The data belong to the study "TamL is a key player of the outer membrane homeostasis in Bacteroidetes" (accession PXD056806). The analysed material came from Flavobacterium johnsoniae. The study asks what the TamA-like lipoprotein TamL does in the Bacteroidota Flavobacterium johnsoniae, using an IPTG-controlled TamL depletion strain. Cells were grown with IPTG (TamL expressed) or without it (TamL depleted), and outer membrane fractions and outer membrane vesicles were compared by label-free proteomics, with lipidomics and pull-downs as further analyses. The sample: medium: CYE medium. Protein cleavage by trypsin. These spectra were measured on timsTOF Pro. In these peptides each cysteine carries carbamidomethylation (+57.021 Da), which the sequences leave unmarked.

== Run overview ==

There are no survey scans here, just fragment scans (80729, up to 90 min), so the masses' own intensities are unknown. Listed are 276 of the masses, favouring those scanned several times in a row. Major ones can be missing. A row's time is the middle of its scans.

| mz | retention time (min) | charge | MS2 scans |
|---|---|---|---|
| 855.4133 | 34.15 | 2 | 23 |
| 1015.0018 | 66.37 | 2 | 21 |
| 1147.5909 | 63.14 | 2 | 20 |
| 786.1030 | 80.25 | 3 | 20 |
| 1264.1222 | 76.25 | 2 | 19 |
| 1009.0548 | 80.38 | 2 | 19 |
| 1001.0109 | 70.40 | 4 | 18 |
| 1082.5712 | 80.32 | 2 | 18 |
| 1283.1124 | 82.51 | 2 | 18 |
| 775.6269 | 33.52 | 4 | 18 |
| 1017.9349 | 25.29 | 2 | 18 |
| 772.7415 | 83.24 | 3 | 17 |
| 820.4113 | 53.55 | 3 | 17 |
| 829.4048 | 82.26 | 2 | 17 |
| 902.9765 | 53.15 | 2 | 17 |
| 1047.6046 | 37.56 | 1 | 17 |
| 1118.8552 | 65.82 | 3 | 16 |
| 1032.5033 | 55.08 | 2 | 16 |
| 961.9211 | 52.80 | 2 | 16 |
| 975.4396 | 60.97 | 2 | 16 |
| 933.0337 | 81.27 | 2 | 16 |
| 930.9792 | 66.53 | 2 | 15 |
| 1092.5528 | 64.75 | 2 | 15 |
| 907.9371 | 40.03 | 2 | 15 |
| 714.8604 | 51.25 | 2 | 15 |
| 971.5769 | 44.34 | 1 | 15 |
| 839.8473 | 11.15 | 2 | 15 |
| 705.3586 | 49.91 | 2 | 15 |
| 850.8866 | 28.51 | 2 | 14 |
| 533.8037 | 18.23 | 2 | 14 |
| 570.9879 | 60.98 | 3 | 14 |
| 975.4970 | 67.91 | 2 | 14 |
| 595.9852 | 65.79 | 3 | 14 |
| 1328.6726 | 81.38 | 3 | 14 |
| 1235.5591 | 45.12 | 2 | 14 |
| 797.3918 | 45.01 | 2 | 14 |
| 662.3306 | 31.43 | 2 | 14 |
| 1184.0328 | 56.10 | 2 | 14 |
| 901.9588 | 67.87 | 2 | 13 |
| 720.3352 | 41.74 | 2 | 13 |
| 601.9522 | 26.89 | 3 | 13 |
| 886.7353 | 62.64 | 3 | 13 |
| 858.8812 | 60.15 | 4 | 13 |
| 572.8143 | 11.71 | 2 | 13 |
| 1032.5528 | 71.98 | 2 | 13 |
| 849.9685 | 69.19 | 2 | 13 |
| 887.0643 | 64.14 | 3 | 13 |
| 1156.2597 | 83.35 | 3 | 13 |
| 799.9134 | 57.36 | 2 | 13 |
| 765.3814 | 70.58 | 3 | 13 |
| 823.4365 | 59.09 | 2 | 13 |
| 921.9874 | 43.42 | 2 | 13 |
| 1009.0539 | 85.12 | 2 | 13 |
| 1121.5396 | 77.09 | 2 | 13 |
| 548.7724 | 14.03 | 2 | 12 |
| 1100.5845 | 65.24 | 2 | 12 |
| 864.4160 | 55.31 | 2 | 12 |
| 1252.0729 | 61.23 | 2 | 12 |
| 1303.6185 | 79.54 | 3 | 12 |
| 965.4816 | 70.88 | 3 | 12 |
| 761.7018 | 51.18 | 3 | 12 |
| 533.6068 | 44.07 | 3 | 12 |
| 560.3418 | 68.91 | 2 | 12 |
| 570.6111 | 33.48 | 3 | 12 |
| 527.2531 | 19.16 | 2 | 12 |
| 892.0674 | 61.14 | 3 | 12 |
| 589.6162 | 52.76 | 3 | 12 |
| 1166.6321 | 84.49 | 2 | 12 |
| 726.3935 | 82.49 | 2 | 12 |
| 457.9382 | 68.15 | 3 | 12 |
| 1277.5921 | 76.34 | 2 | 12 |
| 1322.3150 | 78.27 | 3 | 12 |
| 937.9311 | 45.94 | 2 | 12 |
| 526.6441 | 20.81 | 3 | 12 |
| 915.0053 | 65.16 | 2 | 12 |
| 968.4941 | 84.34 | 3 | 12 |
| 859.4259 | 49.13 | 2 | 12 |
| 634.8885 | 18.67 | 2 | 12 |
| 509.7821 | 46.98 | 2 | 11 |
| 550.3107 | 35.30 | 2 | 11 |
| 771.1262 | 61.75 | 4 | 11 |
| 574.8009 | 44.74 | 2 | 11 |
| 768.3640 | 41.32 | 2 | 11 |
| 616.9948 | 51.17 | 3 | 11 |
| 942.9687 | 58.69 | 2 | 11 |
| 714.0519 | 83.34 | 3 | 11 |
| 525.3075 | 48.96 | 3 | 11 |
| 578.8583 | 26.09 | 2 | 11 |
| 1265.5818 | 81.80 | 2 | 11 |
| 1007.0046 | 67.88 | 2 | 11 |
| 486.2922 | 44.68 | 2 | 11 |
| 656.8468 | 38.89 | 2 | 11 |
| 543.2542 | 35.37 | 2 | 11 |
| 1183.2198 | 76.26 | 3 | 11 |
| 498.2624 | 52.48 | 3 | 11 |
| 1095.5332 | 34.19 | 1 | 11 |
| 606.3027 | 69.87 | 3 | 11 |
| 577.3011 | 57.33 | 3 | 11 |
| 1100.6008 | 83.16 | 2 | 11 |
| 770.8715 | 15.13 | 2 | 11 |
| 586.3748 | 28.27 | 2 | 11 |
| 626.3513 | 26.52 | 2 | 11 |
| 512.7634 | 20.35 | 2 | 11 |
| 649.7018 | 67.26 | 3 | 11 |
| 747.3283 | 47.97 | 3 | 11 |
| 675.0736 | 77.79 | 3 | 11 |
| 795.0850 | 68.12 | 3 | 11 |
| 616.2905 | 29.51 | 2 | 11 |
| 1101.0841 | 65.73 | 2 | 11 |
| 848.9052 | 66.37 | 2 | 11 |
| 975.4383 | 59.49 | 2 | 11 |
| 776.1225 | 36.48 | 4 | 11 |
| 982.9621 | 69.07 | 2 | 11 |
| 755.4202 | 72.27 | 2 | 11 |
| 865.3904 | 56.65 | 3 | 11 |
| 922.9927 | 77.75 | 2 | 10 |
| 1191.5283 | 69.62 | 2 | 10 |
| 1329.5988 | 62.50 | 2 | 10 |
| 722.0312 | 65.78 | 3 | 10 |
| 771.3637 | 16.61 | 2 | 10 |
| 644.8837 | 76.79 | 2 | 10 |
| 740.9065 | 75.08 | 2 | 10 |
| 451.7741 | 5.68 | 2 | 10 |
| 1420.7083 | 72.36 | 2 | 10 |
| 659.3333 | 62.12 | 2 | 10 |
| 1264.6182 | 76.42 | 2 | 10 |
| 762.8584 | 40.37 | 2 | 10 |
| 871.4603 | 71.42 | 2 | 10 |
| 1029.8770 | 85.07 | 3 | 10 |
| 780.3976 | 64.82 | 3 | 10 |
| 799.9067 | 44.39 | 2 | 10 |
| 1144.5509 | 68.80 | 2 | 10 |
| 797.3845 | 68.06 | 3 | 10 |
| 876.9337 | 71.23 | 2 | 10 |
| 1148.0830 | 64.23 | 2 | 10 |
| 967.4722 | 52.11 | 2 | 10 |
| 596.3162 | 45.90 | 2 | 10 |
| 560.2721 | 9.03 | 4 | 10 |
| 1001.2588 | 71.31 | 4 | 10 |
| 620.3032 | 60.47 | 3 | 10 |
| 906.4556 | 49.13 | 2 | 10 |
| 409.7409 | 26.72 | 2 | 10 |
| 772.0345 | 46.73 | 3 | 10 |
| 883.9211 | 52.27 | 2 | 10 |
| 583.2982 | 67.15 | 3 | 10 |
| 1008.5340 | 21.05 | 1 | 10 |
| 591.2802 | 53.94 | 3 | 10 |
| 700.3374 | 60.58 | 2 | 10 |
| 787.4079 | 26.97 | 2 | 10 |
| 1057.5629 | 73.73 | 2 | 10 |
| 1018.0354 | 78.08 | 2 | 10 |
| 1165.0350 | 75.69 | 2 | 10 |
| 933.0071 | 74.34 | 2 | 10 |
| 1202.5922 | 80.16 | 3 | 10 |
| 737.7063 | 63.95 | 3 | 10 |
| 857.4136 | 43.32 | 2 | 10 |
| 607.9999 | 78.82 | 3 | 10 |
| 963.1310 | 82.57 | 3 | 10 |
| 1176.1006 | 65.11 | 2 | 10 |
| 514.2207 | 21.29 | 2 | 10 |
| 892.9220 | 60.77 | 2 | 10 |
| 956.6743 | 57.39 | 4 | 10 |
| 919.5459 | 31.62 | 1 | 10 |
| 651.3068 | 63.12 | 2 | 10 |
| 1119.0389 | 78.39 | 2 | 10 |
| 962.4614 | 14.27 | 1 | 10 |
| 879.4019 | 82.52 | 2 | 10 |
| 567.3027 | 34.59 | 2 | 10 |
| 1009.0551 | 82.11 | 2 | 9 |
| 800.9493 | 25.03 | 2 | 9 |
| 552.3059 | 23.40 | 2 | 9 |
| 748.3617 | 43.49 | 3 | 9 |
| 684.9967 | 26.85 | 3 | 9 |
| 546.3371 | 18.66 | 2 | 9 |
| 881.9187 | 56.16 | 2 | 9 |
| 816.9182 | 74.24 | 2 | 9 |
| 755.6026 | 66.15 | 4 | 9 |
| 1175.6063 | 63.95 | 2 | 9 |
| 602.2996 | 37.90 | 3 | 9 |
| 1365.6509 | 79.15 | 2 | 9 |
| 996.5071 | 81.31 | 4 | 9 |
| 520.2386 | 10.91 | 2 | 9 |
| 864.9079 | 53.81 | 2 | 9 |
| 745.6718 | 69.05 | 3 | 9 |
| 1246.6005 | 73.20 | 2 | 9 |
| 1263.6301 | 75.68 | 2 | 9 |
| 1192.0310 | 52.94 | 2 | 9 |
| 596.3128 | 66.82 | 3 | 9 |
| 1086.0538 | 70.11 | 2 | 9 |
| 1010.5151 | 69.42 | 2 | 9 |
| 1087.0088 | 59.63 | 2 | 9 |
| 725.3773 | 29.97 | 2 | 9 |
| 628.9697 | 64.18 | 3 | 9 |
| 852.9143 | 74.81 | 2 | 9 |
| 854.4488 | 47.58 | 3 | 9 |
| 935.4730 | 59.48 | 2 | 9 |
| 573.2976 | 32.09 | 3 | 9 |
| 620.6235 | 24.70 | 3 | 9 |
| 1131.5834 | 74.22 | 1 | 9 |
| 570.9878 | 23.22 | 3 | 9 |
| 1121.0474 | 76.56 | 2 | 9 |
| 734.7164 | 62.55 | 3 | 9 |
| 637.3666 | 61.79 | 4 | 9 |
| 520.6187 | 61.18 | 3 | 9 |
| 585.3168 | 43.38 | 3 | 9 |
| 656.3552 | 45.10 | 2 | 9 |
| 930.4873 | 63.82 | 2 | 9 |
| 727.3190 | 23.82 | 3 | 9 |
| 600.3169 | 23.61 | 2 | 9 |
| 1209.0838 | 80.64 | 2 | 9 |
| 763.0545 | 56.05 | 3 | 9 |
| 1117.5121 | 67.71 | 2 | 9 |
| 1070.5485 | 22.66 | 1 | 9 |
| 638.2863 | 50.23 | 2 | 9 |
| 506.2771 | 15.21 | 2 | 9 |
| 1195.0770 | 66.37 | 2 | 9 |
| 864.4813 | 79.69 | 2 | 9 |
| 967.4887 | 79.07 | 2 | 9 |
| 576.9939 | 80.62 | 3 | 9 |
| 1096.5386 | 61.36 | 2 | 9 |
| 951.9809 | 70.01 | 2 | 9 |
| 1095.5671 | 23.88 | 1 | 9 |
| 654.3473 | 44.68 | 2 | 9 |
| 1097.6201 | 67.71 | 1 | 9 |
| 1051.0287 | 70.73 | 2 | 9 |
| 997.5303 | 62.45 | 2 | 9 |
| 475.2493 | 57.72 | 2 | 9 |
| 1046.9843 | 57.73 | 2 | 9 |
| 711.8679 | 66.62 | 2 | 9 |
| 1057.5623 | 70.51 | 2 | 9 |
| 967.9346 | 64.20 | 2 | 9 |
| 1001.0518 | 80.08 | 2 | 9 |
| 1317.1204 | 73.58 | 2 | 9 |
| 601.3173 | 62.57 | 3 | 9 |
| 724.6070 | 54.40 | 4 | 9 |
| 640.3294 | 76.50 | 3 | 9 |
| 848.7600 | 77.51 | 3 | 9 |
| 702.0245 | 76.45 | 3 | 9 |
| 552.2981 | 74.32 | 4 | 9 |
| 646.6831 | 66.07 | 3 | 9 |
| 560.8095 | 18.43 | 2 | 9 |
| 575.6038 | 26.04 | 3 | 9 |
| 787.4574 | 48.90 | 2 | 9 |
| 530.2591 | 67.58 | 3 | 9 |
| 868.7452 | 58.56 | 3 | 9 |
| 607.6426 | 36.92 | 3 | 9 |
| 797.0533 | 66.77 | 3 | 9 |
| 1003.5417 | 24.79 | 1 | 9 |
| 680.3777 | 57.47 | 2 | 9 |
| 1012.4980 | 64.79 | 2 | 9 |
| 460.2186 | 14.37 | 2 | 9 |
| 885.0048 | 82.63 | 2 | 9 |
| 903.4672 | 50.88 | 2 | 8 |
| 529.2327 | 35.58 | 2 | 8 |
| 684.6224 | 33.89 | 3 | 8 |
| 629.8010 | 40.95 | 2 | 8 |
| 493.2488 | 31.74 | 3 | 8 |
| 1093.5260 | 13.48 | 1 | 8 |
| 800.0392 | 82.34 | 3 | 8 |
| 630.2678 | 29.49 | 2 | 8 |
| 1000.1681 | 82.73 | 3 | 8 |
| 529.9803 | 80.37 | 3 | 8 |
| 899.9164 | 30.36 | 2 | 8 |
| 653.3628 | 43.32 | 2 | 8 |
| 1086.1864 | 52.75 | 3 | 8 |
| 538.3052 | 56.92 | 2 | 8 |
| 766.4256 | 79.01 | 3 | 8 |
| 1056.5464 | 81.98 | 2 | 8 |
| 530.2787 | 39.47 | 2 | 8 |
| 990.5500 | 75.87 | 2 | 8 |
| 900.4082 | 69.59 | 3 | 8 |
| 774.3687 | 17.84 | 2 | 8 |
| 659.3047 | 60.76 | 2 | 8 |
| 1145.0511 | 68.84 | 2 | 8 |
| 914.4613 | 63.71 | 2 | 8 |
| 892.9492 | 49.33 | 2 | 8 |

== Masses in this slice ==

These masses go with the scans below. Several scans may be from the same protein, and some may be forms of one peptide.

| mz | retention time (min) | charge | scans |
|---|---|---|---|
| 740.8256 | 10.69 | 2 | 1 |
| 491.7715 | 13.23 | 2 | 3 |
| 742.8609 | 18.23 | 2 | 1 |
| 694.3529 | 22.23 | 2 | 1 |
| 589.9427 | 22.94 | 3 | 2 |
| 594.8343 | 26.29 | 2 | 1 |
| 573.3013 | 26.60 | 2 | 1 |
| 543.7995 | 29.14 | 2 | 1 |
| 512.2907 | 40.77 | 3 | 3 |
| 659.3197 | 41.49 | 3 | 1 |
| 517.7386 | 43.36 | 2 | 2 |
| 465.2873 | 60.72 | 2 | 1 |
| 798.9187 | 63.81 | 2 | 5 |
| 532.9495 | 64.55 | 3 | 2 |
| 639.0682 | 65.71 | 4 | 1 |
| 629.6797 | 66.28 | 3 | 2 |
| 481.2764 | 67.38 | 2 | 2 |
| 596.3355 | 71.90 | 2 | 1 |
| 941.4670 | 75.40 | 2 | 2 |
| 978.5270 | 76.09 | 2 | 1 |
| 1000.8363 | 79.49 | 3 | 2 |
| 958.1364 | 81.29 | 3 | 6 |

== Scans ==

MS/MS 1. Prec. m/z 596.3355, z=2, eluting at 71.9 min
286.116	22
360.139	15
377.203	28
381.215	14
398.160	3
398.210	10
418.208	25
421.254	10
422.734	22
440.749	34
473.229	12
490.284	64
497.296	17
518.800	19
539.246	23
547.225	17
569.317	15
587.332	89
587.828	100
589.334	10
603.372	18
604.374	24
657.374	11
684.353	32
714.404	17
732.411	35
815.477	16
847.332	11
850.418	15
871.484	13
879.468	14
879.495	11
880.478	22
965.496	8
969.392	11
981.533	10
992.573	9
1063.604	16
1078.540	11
Candidate sequences: {"QAIFELITEK": "moderate, 65%", "QALFELITEK": "very low, 35%"}
Source protein: Tryptophan--tRNA ligase (SAMN05444388_108169, A0A1M6PQD6)
Assigned peaks (first sequence): 377.203 [y3]; 490.284 [y4]; 587.332 [precursor-H2O²⁺]; 587.828 [precursor-NH3²⁺]; 603.372 [y5]; 714.404 [y6-H2O]; 732.411 [y6]; 815.477 [b7]; 879.495 [y7]; 992.573 [y8]; 1063.604 [y9]

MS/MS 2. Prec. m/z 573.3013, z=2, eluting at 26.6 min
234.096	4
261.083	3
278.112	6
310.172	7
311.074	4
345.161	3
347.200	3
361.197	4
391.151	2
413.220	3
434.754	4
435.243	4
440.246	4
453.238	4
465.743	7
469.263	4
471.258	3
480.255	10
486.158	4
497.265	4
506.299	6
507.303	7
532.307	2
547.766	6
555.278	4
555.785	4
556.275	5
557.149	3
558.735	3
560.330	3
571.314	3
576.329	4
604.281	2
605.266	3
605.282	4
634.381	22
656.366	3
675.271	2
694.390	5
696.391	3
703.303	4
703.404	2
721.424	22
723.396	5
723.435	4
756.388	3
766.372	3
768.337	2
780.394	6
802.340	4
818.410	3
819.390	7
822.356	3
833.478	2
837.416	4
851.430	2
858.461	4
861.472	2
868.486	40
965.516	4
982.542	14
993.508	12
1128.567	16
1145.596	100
Candidate sequences: {"YNFSKPVYK": "very high, 99%"}
Source protein: Urease accessory protein UreH-like transmembrane domain-containing protein (SAMN05444388_105286, A0A1M5PB55)
Assigned peaks: 261.083 [b2-NH3]; 278.112 [b2]; 310.172 [y2]; 434.754 [y7²⁺]; 506.299 [y4]; 634.381 [y5]; 703.404 [y6-H2O]; 721.424 [y6]; 818.410 [b7-H2O]; 819.390 [b7-NH3]; 868.486 [y7]; 965.516 [y8-NH3]; 982.542 [y8]; 1145.596 [precursor]

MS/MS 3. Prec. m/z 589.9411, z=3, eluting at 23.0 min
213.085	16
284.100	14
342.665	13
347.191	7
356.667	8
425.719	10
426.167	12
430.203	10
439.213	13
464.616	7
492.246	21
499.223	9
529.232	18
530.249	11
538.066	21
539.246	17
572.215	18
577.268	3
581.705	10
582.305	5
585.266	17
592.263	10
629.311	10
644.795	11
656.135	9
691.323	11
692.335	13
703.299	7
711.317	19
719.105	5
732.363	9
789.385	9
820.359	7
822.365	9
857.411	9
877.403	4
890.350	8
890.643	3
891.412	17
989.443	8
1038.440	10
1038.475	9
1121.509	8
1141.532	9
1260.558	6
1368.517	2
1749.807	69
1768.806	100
Candidate sequences: {"RFMGHTFAETQDEAK": "high, 90%"}
Source protein: Chaperone protein DnaK (dnaK, A5FGL1)
Assigned peaks: 347.191 [y3]; 356.667 [b6-H2O²⁺]; 430.203 [b7-H2O²⁺]; 439.213 [b7²⁺]; 492.246 [b4]; 530.249 [b9-H2O²⁺]; 539.246 [b9²⁺]; 644.795 [b11-H2O²⁺]; 691.323 [y6]; 711.317 [b12²⁺]; 820.359 [y7]; 877.403 [b7]; 891.412 [y8]; 1038.475 [y9]; 1121.509 [y10-H2O]

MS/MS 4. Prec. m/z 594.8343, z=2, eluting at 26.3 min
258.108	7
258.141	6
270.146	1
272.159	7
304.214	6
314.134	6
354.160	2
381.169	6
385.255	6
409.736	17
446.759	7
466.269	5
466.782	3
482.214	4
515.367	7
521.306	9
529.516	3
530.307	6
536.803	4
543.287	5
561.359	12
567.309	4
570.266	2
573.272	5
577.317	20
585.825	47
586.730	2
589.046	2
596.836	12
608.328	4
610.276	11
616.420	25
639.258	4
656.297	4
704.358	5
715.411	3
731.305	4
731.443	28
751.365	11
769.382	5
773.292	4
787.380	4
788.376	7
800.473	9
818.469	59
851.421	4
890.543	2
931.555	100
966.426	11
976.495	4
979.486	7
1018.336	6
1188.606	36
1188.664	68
Candidate sequences: {"EQLSDTLVKR": "very high, 99%"}
Source protein: Chaperone protein DnaK (dnaK, A5FGL1)
Assigned peaks: 258.108 [b2]; 354.160 [b3-NH3]; 385.255 [y3-NH3]; 409.736 [y7²⁺]; 515.367 [y4]; 521.306 [y9-H2O²⁺]; 530.307 [y9²⁺]; 585.825 [precursor-H2O²⁺]; 616.420 [y5]; 656.297 [b6-H2O]; 731.443 [y6]; 769.382 [b7-H2O]; 787.380 [b7]; 800.473 [y7-H2O]; 818.469 [y7]; 931.555 [y8]

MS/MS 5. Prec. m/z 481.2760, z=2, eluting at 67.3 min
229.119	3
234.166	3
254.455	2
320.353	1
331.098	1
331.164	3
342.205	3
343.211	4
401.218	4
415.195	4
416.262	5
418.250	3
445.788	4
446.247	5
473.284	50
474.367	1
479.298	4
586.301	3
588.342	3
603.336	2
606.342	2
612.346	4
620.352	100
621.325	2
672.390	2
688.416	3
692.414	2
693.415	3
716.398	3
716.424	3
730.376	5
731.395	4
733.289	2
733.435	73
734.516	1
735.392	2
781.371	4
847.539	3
Candidate sequences: {"DILFGQLR": "very high, 99%"}
Source protein: Flotillin (SAMN05444388_10855, A0A1M5R9L7)
Assigned peaks: 229.119 [b2]; 342.205 [b3]; 416.262 [y3]; 473.284 [y4]; 603.336 [y5-NH3]; 620.352 [y5]; 733.435 [y6]

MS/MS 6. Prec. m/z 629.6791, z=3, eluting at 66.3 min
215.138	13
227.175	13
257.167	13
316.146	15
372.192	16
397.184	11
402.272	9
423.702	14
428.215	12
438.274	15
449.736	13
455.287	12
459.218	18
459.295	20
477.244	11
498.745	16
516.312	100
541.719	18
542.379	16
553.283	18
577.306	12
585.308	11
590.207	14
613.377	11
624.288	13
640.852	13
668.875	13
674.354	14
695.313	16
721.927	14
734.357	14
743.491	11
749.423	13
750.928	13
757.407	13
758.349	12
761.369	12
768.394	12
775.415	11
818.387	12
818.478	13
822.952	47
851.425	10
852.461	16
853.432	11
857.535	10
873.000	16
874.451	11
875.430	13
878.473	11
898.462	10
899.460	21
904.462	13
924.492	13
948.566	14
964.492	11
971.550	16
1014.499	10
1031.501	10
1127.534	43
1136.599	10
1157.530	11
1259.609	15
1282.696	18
Candidate sequences: {"EIFSKPDVDGGLIGGAALK": "high, 90%"}
Source protein: Triosephosphate isomerase (tpiA, A5FE44)
Assigned peaks: 215.138 [a2]; 372.192 [b3-H2O]; 402.272 [y4]; 428.215 [internal SKPD]; 449.736 [b8-H2O²⁺]; 459.218 [b4-H2O]; 459.295 [y5]; 516.312 [y6]; 749.423 [y16²⁺]; 822.952 [y17²⁺]; 898.462 [b8-H2O]; 899.460 [b8-NH3]; 971.550 [y11]; 1031.501 [b9]; 1127.534 [b11-H2O]; 1282.696 [y14]

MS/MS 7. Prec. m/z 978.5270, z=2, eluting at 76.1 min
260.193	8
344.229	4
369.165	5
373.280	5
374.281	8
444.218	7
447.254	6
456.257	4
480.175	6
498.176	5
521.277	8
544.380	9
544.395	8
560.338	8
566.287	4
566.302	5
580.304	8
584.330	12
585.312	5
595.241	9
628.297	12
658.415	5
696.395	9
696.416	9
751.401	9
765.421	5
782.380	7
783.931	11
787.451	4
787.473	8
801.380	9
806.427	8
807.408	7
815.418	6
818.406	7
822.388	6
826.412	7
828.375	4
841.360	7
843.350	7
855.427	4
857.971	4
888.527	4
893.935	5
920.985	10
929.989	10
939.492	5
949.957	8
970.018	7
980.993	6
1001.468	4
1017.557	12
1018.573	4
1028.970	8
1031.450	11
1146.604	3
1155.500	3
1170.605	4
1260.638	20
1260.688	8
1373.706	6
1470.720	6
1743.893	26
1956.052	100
Candidate sequences: {"VLNQQLNEMVEDGILIK": "very high, 99%"}
Source protein: Transcriptional regulator, HxlR family (SAMN05444388_105229, A0A1M7BJJ4)
Assigned peaks: 260.193 [y2]; 373.280 [y3]; 566.287 [b5-NH3]; 658.415 [y6]; 696.395 [b6]; 751.401 [y13²⁺]; 787.451 [y7]; 806.427 [y14-H2O²⁺]; 815.418 [y14²⁺]; 939.492 [b8]; 970.018 [precursor-NH3²⁺]; 1017.557 [y9]; 1146.604 [y10]; 1260.638 [y11]; 1743.893 [y15]

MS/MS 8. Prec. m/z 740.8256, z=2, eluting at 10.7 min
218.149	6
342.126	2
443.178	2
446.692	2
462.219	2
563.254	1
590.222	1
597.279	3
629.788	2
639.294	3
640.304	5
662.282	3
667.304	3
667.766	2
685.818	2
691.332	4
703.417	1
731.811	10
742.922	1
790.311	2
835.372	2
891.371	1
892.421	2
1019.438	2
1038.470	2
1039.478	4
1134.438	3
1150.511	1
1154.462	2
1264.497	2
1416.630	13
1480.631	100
Candidate sequences: {"M[Oxidation]GHTFAETQDEAK": "very high, 99%"}
Source protein: Chaperone protein DnaK (dnaK, A5FGL1)
Assigned peaks: 218.149 [y2]; 342.126 [b3]; 443.178 [b4]; 462.219 [y4]; 597.279 [b6-CH4SO]; 629.788 [y11-H2O²⁺]; 667.304 [y12²⁺]; 667.766 [b12²⁺]; 691.332 [y6]; 731.811 [precursor-H2O²⁺]; 790.311 [b7]; 891.371 [b8]; 1019.438 [b9]; 1038.470 [y9]; 1134.438 [b10]; 1480.631 [precursor]

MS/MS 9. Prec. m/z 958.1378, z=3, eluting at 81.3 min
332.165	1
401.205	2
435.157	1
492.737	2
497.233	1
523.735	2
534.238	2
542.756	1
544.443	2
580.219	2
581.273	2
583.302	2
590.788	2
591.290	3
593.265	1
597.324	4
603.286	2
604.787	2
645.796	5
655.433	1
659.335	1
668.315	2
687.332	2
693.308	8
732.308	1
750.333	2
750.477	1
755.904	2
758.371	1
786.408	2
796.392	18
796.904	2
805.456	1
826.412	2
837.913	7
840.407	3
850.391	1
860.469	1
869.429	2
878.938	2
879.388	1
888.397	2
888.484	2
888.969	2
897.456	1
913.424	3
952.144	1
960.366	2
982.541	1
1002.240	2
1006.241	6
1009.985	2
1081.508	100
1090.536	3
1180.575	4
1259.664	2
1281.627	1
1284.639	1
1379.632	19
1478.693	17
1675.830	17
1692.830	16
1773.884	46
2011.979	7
Candidate sequences: {"TAEDYLGQTVTEAVITVPAYFNDAQR": "high, 90%"}
Source protein: Chaperone protein DnaK (dnaK, A5FGL1)
Assigned peaks: 401.205 [internal VTEA]; 492.737 [y8²⁺]; 580.219 [b5]; 590.788 [y10²⁺]; 591.290 [y10²⁺ iso1]; 603.286 [y5]; 693.308 [b6]; 732.308 [b7-H2O]; 750.333 [b7]; 913.424 [y7]; 952.144 [precursor-H2O³⁺]; 1081.508 [y9]; 1090.536 [y20²⁺]; 1180.575 [y10]; 1281.627 [y11]; 1379.632 [b13]; 1478.693 [b14]; 1675.830 [b16-NH3]; 1692.830 [b16]; 1773.884 [b17-H2O]

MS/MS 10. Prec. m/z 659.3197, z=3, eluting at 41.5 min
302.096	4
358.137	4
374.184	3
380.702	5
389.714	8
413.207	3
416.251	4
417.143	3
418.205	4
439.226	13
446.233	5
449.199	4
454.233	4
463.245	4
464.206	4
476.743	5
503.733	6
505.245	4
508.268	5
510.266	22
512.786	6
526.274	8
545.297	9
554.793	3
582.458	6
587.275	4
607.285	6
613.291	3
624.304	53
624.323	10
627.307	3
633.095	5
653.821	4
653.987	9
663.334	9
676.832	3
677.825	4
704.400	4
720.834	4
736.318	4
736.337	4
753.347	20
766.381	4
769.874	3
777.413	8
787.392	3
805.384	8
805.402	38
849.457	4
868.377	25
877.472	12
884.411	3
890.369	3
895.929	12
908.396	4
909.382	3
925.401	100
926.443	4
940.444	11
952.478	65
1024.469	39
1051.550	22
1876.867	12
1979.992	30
Candidate sequences: {"VSTKEPYFVGDENATYR": "very high, 99%"}
Source protein: Carbamoyl phosphate synthase small chain (carA, A0A1M5L6Y3)
Assigned peaks: 302.096 [internal GDE]; 416.251 [b4]; 439.226 [y3]; 476.743 [b8²⁺]; 503.733 [y9-H2O²⁺]; 510.266 [y4]; 526.274 [b9²⁺]; 545.297 [b5]; 554.793 [b10²⁺]; 607.285 [y5-NH3]; 624.304 [y5]; 624.323 [b6-H2O]; 676.832 [b12²⁺]; 736.318 [y6-NH3]; 753.347 [y6]; 777.413 [a7]; 787.392 [b7-H2O]; 805.402 [b7]; 868.377 [y7]; 925.401 [y8]; 952.478 [b8]; 1024.469 [y9]; 1051.550 [b9]; 1876.867 [y16]

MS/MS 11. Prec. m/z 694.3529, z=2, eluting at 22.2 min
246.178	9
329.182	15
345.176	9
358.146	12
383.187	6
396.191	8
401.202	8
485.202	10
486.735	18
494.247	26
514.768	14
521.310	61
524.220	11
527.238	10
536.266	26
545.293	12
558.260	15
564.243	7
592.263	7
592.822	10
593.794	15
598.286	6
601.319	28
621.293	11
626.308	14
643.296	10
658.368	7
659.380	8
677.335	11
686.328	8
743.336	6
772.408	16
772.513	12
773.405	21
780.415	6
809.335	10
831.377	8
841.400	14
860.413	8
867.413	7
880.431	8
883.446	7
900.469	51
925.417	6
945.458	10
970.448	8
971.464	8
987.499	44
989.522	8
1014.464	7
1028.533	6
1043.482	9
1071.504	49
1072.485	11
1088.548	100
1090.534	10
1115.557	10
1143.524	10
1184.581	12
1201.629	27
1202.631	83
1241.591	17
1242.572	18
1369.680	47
Candidate sequences: {"GEITSQNHGFAVK": "very high, 99%"}
Source protein: Carbamoyl phosphate synthase small chain (carA, A0A1M5L6Y3)
Assigned peaks: 246.178 [y2]; 383.187 [b4-H2O]; 401.202 [b4]; 494.247 [y9²⁺]; 521.310 [y5]; 527.238 [b10-H2O²⁺]; 536.266 [y10-NH3²⁺]; 598.286 [b6-H2O]; 601.319 [y11²⁺]; 621.293 [b12²⁺]; 658.368 [y6]; 772.408 [y7]; 883.446 [y8-NH3]; 900.469 [y8]; 987.499 [y9]; 1088.548 [y10]; 1201.629 [y11]; 1241.591 [b12]

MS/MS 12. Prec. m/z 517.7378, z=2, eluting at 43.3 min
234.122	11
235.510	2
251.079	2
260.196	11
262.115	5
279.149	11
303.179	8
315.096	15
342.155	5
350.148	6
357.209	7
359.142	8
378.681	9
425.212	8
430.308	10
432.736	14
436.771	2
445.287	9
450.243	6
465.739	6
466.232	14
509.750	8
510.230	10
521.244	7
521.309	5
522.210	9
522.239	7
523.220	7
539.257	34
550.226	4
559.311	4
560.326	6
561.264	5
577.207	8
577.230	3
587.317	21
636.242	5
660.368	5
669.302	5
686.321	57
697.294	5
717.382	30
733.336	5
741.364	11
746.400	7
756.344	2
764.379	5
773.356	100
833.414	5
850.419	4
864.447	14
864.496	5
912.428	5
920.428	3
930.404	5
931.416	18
Candidate sequences: {"NFSFNYSR": "very high, 99%"}
Source protein: Carbamoyl phosphate synthase small chain (carA, A0A1M5L6Y3)
Assigned peaks: 234.122 [a2]; 262.115 [b2]; 425.212 [y3]; 521.244 [y4-H2O]; 539.257 [y4]; 669.302 [y5-NH3]; 686.321 [y5]; 773.356 [y6]; 920.428 [y7]

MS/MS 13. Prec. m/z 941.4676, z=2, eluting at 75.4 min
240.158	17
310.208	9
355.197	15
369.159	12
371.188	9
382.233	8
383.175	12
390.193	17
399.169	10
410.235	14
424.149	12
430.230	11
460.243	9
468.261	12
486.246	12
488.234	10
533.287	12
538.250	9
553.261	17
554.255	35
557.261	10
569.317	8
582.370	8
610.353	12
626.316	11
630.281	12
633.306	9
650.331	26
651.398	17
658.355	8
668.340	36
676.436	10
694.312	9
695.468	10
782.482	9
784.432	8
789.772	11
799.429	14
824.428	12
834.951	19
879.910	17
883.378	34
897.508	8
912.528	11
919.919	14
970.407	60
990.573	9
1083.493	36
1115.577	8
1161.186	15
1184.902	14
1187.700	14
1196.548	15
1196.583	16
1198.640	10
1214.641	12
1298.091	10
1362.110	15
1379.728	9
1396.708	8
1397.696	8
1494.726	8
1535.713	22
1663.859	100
Candidate sequences: {"SMPAVSLLLSDGSAYDQK": "high, 90%"}
Source protein: Efflux transporter, RND family, MFP subunit (Fjoh_4132, A5FCD4)
Assigned peaks: 355.197 [internal PAVS]; 369.159 [b4-H2O]; 390.193 [y3]; 486.246 [b5]; 553.261 [y4]; 668.340 [b7-H2O]; 694.312 [y6-NH3]; 799.429 [b8]; 883.378 [y8]; 912.528 [b9]; 970.407 [y9]; 1083.493 [y10]; 1196.583 [y11]; 1396.708 [y13]; 1663.859 [y16]

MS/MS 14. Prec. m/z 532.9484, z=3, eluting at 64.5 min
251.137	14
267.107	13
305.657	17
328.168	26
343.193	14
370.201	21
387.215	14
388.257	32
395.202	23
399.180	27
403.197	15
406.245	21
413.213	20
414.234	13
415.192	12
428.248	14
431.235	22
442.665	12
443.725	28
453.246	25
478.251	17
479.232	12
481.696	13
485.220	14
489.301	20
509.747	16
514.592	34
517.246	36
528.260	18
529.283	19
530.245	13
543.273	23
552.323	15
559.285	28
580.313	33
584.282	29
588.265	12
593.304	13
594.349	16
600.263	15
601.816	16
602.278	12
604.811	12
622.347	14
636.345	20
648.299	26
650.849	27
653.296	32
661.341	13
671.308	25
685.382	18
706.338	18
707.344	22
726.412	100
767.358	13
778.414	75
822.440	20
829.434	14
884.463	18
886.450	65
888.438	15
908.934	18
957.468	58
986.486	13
Candidate sequences: {"LYTAQELSAMTLQK": "high, 90%"}
Source protein: Chaperone protein DnaK (dnaK, A5FGL1)
Assigned peaks: 388.257 [y3]; 431.235 [b4-H2O]; 489.301 [y4]; 559.285 [b5-H2O]; 601.816 [y11-NH3²⁺]; 706.338 [b6]; 778.414 [y7]; 888.438 [b8-H2O]

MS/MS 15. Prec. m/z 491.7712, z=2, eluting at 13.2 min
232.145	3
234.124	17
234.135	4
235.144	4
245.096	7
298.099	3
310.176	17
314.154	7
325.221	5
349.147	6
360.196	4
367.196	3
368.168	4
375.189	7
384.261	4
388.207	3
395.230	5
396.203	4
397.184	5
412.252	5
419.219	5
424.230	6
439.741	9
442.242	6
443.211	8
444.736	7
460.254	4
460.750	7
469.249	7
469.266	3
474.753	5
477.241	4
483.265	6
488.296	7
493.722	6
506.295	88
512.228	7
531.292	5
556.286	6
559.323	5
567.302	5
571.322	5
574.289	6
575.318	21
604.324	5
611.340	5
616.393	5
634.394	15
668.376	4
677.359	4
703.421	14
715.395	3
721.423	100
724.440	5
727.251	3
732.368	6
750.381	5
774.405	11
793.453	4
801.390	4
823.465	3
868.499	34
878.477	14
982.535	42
Against scan 2, this peptide measures about 163.06 Da lighter. Recurring here: scan 2's y2, y4, y5, y6 and y7.
Candidate sequences: {"NFSKPVYK": "very high, 99%"}
Source protein: Urease accessory protein UreH-like transmembrane domain-containing protein (SAMN05444388_105286, A0A1M5PB55)
Assigned peaks: 234.124 [a2]; 245.096 [b2-NH3]; 310.176 [y2]; 325.221 [internal KPV]; 349.147 [b3]; 412.252 [internal SKPV]; 460.254 [internal FSKP]; 477.241 [b4]; 483.265 [precursor-NH3²⁺]; 506.295 [y4]; 556.286 [b5-H2O]; 574.289 [b5]; 634.394 [y5]; 703.421 [y6-H2O]; 721.423 [y6]; 868.499 [y7]; 982.535 [precursor]

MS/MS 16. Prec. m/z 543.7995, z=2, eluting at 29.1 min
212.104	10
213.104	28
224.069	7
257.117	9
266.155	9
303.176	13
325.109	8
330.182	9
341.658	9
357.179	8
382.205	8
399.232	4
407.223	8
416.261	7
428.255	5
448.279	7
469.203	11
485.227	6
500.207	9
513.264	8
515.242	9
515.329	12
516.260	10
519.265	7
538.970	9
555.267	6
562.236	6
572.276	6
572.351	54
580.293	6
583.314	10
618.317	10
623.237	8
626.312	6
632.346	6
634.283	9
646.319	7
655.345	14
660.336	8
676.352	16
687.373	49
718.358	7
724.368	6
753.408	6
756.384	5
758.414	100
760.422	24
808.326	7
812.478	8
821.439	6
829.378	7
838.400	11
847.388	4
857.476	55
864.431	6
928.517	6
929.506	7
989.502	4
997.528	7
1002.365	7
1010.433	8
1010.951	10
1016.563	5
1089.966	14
Candidate sequences: {"ASAVADGVLQR": "very high, 99%"}
Source protein: Tryptophan--tRNA ligase (SAMN05444388_108169, A0A1M6PQD6)
Assigned peaks: 212.104 [b3-H2O]; 303.176 [y2]; 382.205 [b5-H2O]; 399.232 [y3-NH3]; 416.261 [y3]; 515.242 [b6]; 515.329 [y4]; 572.351 [y5]; 687.373 [y6]; 758.414 [y7]; 857.476 [y8]; 928.517 [y9]; 997.528 [y10-H2O]

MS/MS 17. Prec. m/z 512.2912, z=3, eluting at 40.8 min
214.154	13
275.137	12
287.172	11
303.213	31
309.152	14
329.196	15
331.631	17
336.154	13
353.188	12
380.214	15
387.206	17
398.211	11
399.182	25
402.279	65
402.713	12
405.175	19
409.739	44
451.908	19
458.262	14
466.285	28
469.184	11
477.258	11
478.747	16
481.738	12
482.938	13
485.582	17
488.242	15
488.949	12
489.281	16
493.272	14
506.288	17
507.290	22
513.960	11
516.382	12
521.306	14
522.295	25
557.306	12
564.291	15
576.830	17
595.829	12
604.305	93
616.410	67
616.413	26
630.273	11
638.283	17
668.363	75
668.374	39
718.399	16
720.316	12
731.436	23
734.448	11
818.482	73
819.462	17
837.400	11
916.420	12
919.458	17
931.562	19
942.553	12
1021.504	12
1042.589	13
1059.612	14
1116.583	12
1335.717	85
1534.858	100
Against scan 4, this peptide measures about 346.20 Da heavier. The peaks in common include scan 4's y5, y6, y7, y7²⁺ and y8. Moved by the same mass: that scan's b2 to 604.305 (b5 here).
Candidate sequences: {"AKFEQLSDTLVKR": "very high, 99%"}
Source protein: Chaperone protein DnaK (dnaK, A5FGL1)
Assigned peaks: 303.213 [y2]; 329.196 [b3-H2O]; 402.279 [y3]; 402.713 [b7²⁺]; 405.175 [internal FEQ]; 409.739 [y7²⁺]; 466.285 [y8²⁺]; 506.288 [precursor-H2O³⁺]; 521.306 [y9-H2O²⁺]; 604.305 [b5]; 616.413 [y5]; 668.363 [y11²⁺]; 731.436 [y6]; 818.482 [y7]; 919.458 [b8]; 931.562 [y8]; 1042.589 [y9-NH3]; 1059.612 [y9]; 1335.717 [y11]; 1534.858 [precursor]

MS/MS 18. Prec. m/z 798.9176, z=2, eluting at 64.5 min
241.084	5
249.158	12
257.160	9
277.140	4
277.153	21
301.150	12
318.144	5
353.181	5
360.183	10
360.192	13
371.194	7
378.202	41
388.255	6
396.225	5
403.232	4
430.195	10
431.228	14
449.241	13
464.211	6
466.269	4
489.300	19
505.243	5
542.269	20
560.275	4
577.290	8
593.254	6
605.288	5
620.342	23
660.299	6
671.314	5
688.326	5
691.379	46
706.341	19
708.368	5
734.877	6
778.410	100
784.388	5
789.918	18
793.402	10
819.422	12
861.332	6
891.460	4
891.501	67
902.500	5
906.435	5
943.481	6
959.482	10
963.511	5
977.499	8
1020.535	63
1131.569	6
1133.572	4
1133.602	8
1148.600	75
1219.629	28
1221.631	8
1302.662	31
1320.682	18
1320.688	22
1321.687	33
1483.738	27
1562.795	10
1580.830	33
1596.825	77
The same neutral mass as scan 14, in a different charge state and at about the same time. Recurring here: that scan's b6, y3, y4 and y7.
Candidate sequences: {"LYTAQELSAMTLQK": "very high, 99%"}
Source protein: Chaperone protein DnaK (dnaK, A5FGL1)
Assigned peaks: 249.158 [a2]; 257.160 [y2-H2O]; 277.153 [b2]; 301.150 [internal TAQ]; 353.181 [internal QEL-H2O]; 360.192 [b3-H2O]; 371.194 [internal QEL]; 378.202 [b3]; 388.255 [y3]; 430.195 [internal TAQE]; 431.228 [b4-H2O]; 449.241 [b4]; 464.211 [internal YTAQ]; 489.300 [y4]; 560.275 [b5-NH3]; 577.290 [b5]; 620.342 [y5]; 688.326 [b6-H2O]; 691.379 [y6]; 706.341 [b6]; 778.410 [y7]; 789.918 [precursor-H2O²⁺]; 819.422 [b7]; 891.501 [y8]; 959.482 [b9-H2O]; 977.499 [b9]; 1020.535 [y9]; 1131.569 [y10-NH3]; 1148.600 [y10]; 1219.629 [y11]; 1302.662 [y12-H2O]; 1320.682 [y12]; 1483.738 [y13]; 1596.825 [precursor]

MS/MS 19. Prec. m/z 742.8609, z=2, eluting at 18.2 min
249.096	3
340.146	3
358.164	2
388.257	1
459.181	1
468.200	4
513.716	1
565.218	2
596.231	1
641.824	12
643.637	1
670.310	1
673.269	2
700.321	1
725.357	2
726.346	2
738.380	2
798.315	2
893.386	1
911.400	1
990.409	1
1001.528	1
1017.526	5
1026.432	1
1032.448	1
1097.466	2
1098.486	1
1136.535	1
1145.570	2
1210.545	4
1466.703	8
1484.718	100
Candidate sequences: {"MAHQSQDLDAIQK": "very high, 99%"}
Source protein: Chaperone protein DnaK (dnaK, A5FGL1)
Assigned peaks: 340.146 [b3]; 388.257 [y3]; 459.181 [internal QSQD]; 468.200 [b4]; 513.716 [b9²⁺]; 641.824 [y11²⁺]; 798.315 [b7]; 893.386 [b8-H2O]; 911.400 [b8]; 1017.526 [y9]; 1026.432 [b9]; 1097.466 [b10]; 1145.570 [y10]; 1210.545 [b11]; 1484.718 [precursor]

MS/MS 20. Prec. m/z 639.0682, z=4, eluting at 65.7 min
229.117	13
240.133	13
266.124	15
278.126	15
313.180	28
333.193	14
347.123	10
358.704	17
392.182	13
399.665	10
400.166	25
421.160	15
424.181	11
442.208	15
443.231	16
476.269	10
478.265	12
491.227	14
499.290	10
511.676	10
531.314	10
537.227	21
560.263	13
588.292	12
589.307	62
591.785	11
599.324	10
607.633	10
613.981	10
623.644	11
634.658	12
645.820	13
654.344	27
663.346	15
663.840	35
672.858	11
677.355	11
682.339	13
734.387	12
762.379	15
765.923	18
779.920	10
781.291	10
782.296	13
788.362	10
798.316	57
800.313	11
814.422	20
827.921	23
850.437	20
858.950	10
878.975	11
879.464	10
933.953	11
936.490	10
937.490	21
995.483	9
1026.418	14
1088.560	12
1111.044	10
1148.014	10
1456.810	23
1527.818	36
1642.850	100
Relative to scan 19, this peptide measures about 1068.54 Da heavier. The peaks in common include that scan's b7 and b9. Moved by the same mass: that scan's y3 to 1456.810 (y13 here).
Candidate sequences: {"MAHQSQDLDAIQKGLDNVNAAWK": "high, 90%"}
Source protein: Chaperone protein DnaK (dnaK, A5FGL1)
Assigned peaks: 333.193 [y2]; 399.665 [b7²⁺]; 537.227 [b5-H2O]; 589.307 [y5]; 599.324 [y11-H2O²⁺]; 663.346 [y12-H2O²⁺]; 663.840 [y12-NH3²⁺]; 762.379 [b14²⁺]; 781.291 [b7-NH3]; 798.316 [b7]; 1026.418 [b9]; 1111.044 [b21²⁺]; 1456.810 [y13]; 1527.818 [y14]; 1642.850 [y15]

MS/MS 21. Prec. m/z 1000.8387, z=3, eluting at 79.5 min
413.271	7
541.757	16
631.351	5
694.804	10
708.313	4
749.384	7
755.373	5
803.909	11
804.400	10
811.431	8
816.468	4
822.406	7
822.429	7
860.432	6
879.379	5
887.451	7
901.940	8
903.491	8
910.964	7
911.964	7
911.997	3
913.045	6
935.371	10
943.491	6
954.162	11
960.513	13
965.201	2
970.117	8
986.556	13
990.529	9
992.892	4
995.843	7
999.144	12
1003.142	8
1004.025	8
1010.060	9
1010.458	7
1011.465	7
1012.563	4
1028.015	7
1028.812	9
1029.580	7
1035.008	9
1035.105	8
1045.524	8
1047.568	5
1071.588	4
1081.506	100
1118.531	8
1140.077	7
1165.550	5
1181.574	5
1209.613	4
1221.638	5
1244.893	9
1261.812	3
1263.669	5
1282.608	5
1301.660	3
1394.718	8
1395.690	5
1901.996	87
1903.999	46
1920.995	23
Candidate sequences: {"KTAEDYLGQTVTEAVITVPAYFNDAQR": "low, 60%"}
Source protein: Chaperone protein DnaK (dnaK, A5FGL1), if the peptide is right
Assigned peaks: 708.313 [b6]; 803.909 [b15²⁺]; 860.432 [b16²⁺]; 910.964 [b17²⁺]; 960.513 [b18²⁺]; 1081.506 [y9]; 1394.718 [y12]; 1901.996 [b18-H2O]

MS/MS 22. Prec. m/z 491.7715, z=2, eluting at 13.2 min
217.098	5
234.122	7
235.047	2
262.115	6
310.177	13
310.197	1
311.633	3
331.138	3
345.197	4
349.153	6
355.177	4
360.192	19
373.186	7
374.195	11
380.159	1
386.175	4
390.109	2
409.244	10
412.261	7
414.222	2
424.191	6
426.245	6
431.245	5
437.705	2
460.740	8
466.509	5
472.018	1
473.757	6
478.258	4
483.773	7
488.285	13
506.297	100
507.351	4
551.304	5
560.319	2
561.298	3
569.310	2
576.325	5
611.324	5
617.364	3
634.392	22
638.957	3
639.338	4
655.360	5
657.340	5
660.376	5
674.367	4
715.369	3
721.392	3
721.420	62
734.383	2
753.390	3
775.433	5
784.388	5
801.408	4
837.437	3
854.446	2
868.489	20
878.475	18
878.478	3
Same precursor as scan 15 and at about the same time. Recurring here: that scan's b3, y2, y4, y5, y6 and y7.
Candidate sequences: {"NFSKPVYK": "very high, 99%"}
Source protein: Urease accessory protein UreH-like transmembrane domain-containing protein (SAMN05444388_105286, A0A1M5PB55)
Assigned peaks: 234.122 [a2]; 262.115 [b2]; 310.177 [y2]; 331.138 [b3-H2O]; 349.153 [b3]; 360.192 [internal PVY]; 409.244 [y3]; 426.245 [y7-NH3²⁺]; 488.285 [y4-H2O]; 506.297 [y4]; 617.364 [y5-NH3]; 634.392 [y5]; 655.360 [b6-H2O]; 721.420 [y6]; 868.489 [y7]

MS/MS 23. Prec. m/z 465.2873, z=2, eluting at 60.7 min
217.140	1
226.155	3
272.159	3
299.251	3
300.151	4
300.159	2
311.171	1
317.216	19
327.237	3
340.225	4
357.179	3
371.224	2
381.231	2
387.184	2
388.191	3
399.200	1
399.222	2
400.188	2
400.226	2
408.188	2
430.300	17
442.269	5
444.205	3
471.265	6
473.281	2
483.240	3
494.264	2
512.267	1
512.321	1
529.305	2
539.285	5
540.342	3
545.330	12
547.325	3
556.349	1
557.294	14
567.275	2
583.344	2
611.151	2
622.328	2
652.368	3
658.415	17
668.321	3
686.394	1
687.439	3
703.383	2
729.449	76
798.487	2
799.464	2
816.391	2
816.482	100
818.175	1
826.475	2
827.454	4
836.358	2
Candidate sequences: {"ISALDLGIK": "very high, 99%"}
Source protein: Carbamoyl phosphate synthase small chain (carA, A0A1M5L6Y3)
Assigned peaks: 272.159 [b3]; 317.216 [y3]; 387.184 [internal SALD]; 399.222 [internal LDLG]; 400.226 [y8-NH3²⁺]; 430.300 [y4]; 545.330 [y5]; 652.368 [b7-H2O]; 658.415 [y6]; 729.449 [y7]; 798.487 [y8-H2O]; 799.464 [y8-NH3]; 816.482 [y8]

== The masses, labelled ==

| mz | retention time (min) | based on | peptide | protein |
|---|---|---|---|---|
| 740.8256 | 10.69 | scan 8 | M[Oxidation]GHTFAETQDEAK | dnaK |
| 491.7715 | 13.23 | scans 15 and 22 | NFSKPVYK | Urease accessory protein UreH-like transmembrane domain-containing protein (A0A1M5PB55) |
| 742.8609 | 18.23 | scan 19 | MAHQSQDLDAIQK | dnaK |
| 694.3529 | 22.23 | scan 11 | GEITSQNHGFAVK | carA |
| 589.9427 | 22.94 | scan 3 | RFMGHTFAETQDEAK | dnaK |
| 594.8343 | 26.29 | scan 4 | EQLSDTLVKR | dnaK |
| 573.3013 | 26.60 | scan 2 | YNFSKPVYK | Urease accessory protein UreH-like transmembrane domain-containing protein (A0A1M5PB55) |
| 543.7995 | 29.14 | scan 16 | ASAVADGVLQR | Tryptophan--tRNA ligase (A0A1M6PQD6) |
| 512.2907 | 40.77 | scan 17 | AKFEQLSDTLVKR | dnaK |
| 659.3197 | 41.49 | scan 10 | VSTKEPYFVGDENATYR | carA |
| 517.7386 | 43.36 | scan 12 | NFSFNYSR | carA |
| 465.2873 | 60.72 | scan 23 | ISALDLGIK | carA |
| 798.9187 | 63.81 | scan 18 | LYTAQELSAMTLQK | dnaK |
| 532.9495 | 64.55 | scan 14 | LYTAQELSAMTLQK | dnaK |
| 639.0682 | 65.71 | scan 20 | MAHQSQDLDAIQKGLDNVNAAWK | dnaK |
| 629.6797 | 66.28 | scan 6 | EIFSKPDVDGGLIGGAALK | tpiA |
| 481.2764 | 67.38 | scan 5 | DILFGQLR | Flotillin (A0A1M5R9L7) |
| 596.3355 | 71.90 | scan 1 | QAIFELITEK (I or L uncertain) | Tryptophan--tRNA ligase (A0A1M6PQD6) |
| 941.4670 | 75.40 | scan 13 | SMPAVSLLLSDGSAYDQK | Efflux transporter, RND family, MFP subunit (A5FCD4) |
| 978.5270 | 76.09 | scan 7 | VLNQQLNEMVEDGILIK | Transcriptional regulator, HxlR family (A0A1M7BJJ4) |
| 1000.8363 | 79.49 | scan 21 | KTAEDYLGQTVTEAVITVPAYFNDAQR (uncertain) | dnaK, if the peptide is right |
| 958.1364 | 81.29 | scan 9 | TAEDYLGQTVTEAVITVPAYFNDAQR | dnaK |

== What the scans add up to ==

- Scans 1 and 16: 2 peptides of Tryptophan--tRNA ligase (SAMN05444388_108169, A0A1M6PQD6). These scans cover residues 267-276 and 305-315 of its 324 residues.
- Scans 2, 15 and 22: 2 peptides of Urease accessory protein UreH-like transmembrane domain-containing protein (SAMN05444388_105286, A0A1M5PB55). These scans cover residues 97-105 of its 233 residues.
- Scans 3, 4, 8, 9, 14, 17, 18, 19 and 20: 8 peptides of Chaperone protein DnaK (dnaK, A5FGL1). These scans cover residues 71-85, 107-120, 124-149, 297-309 and 568-590 of its 627 residues. Scan 21 may belong here too.
- Scans 10, 11, 12 and 23: 4 peptides of Carbamoyl phosphate synthase small chain (carA, A0A1M5L6Y3). These scans cover residues 88-95, 165-190 and 293-305 of its 372 residues.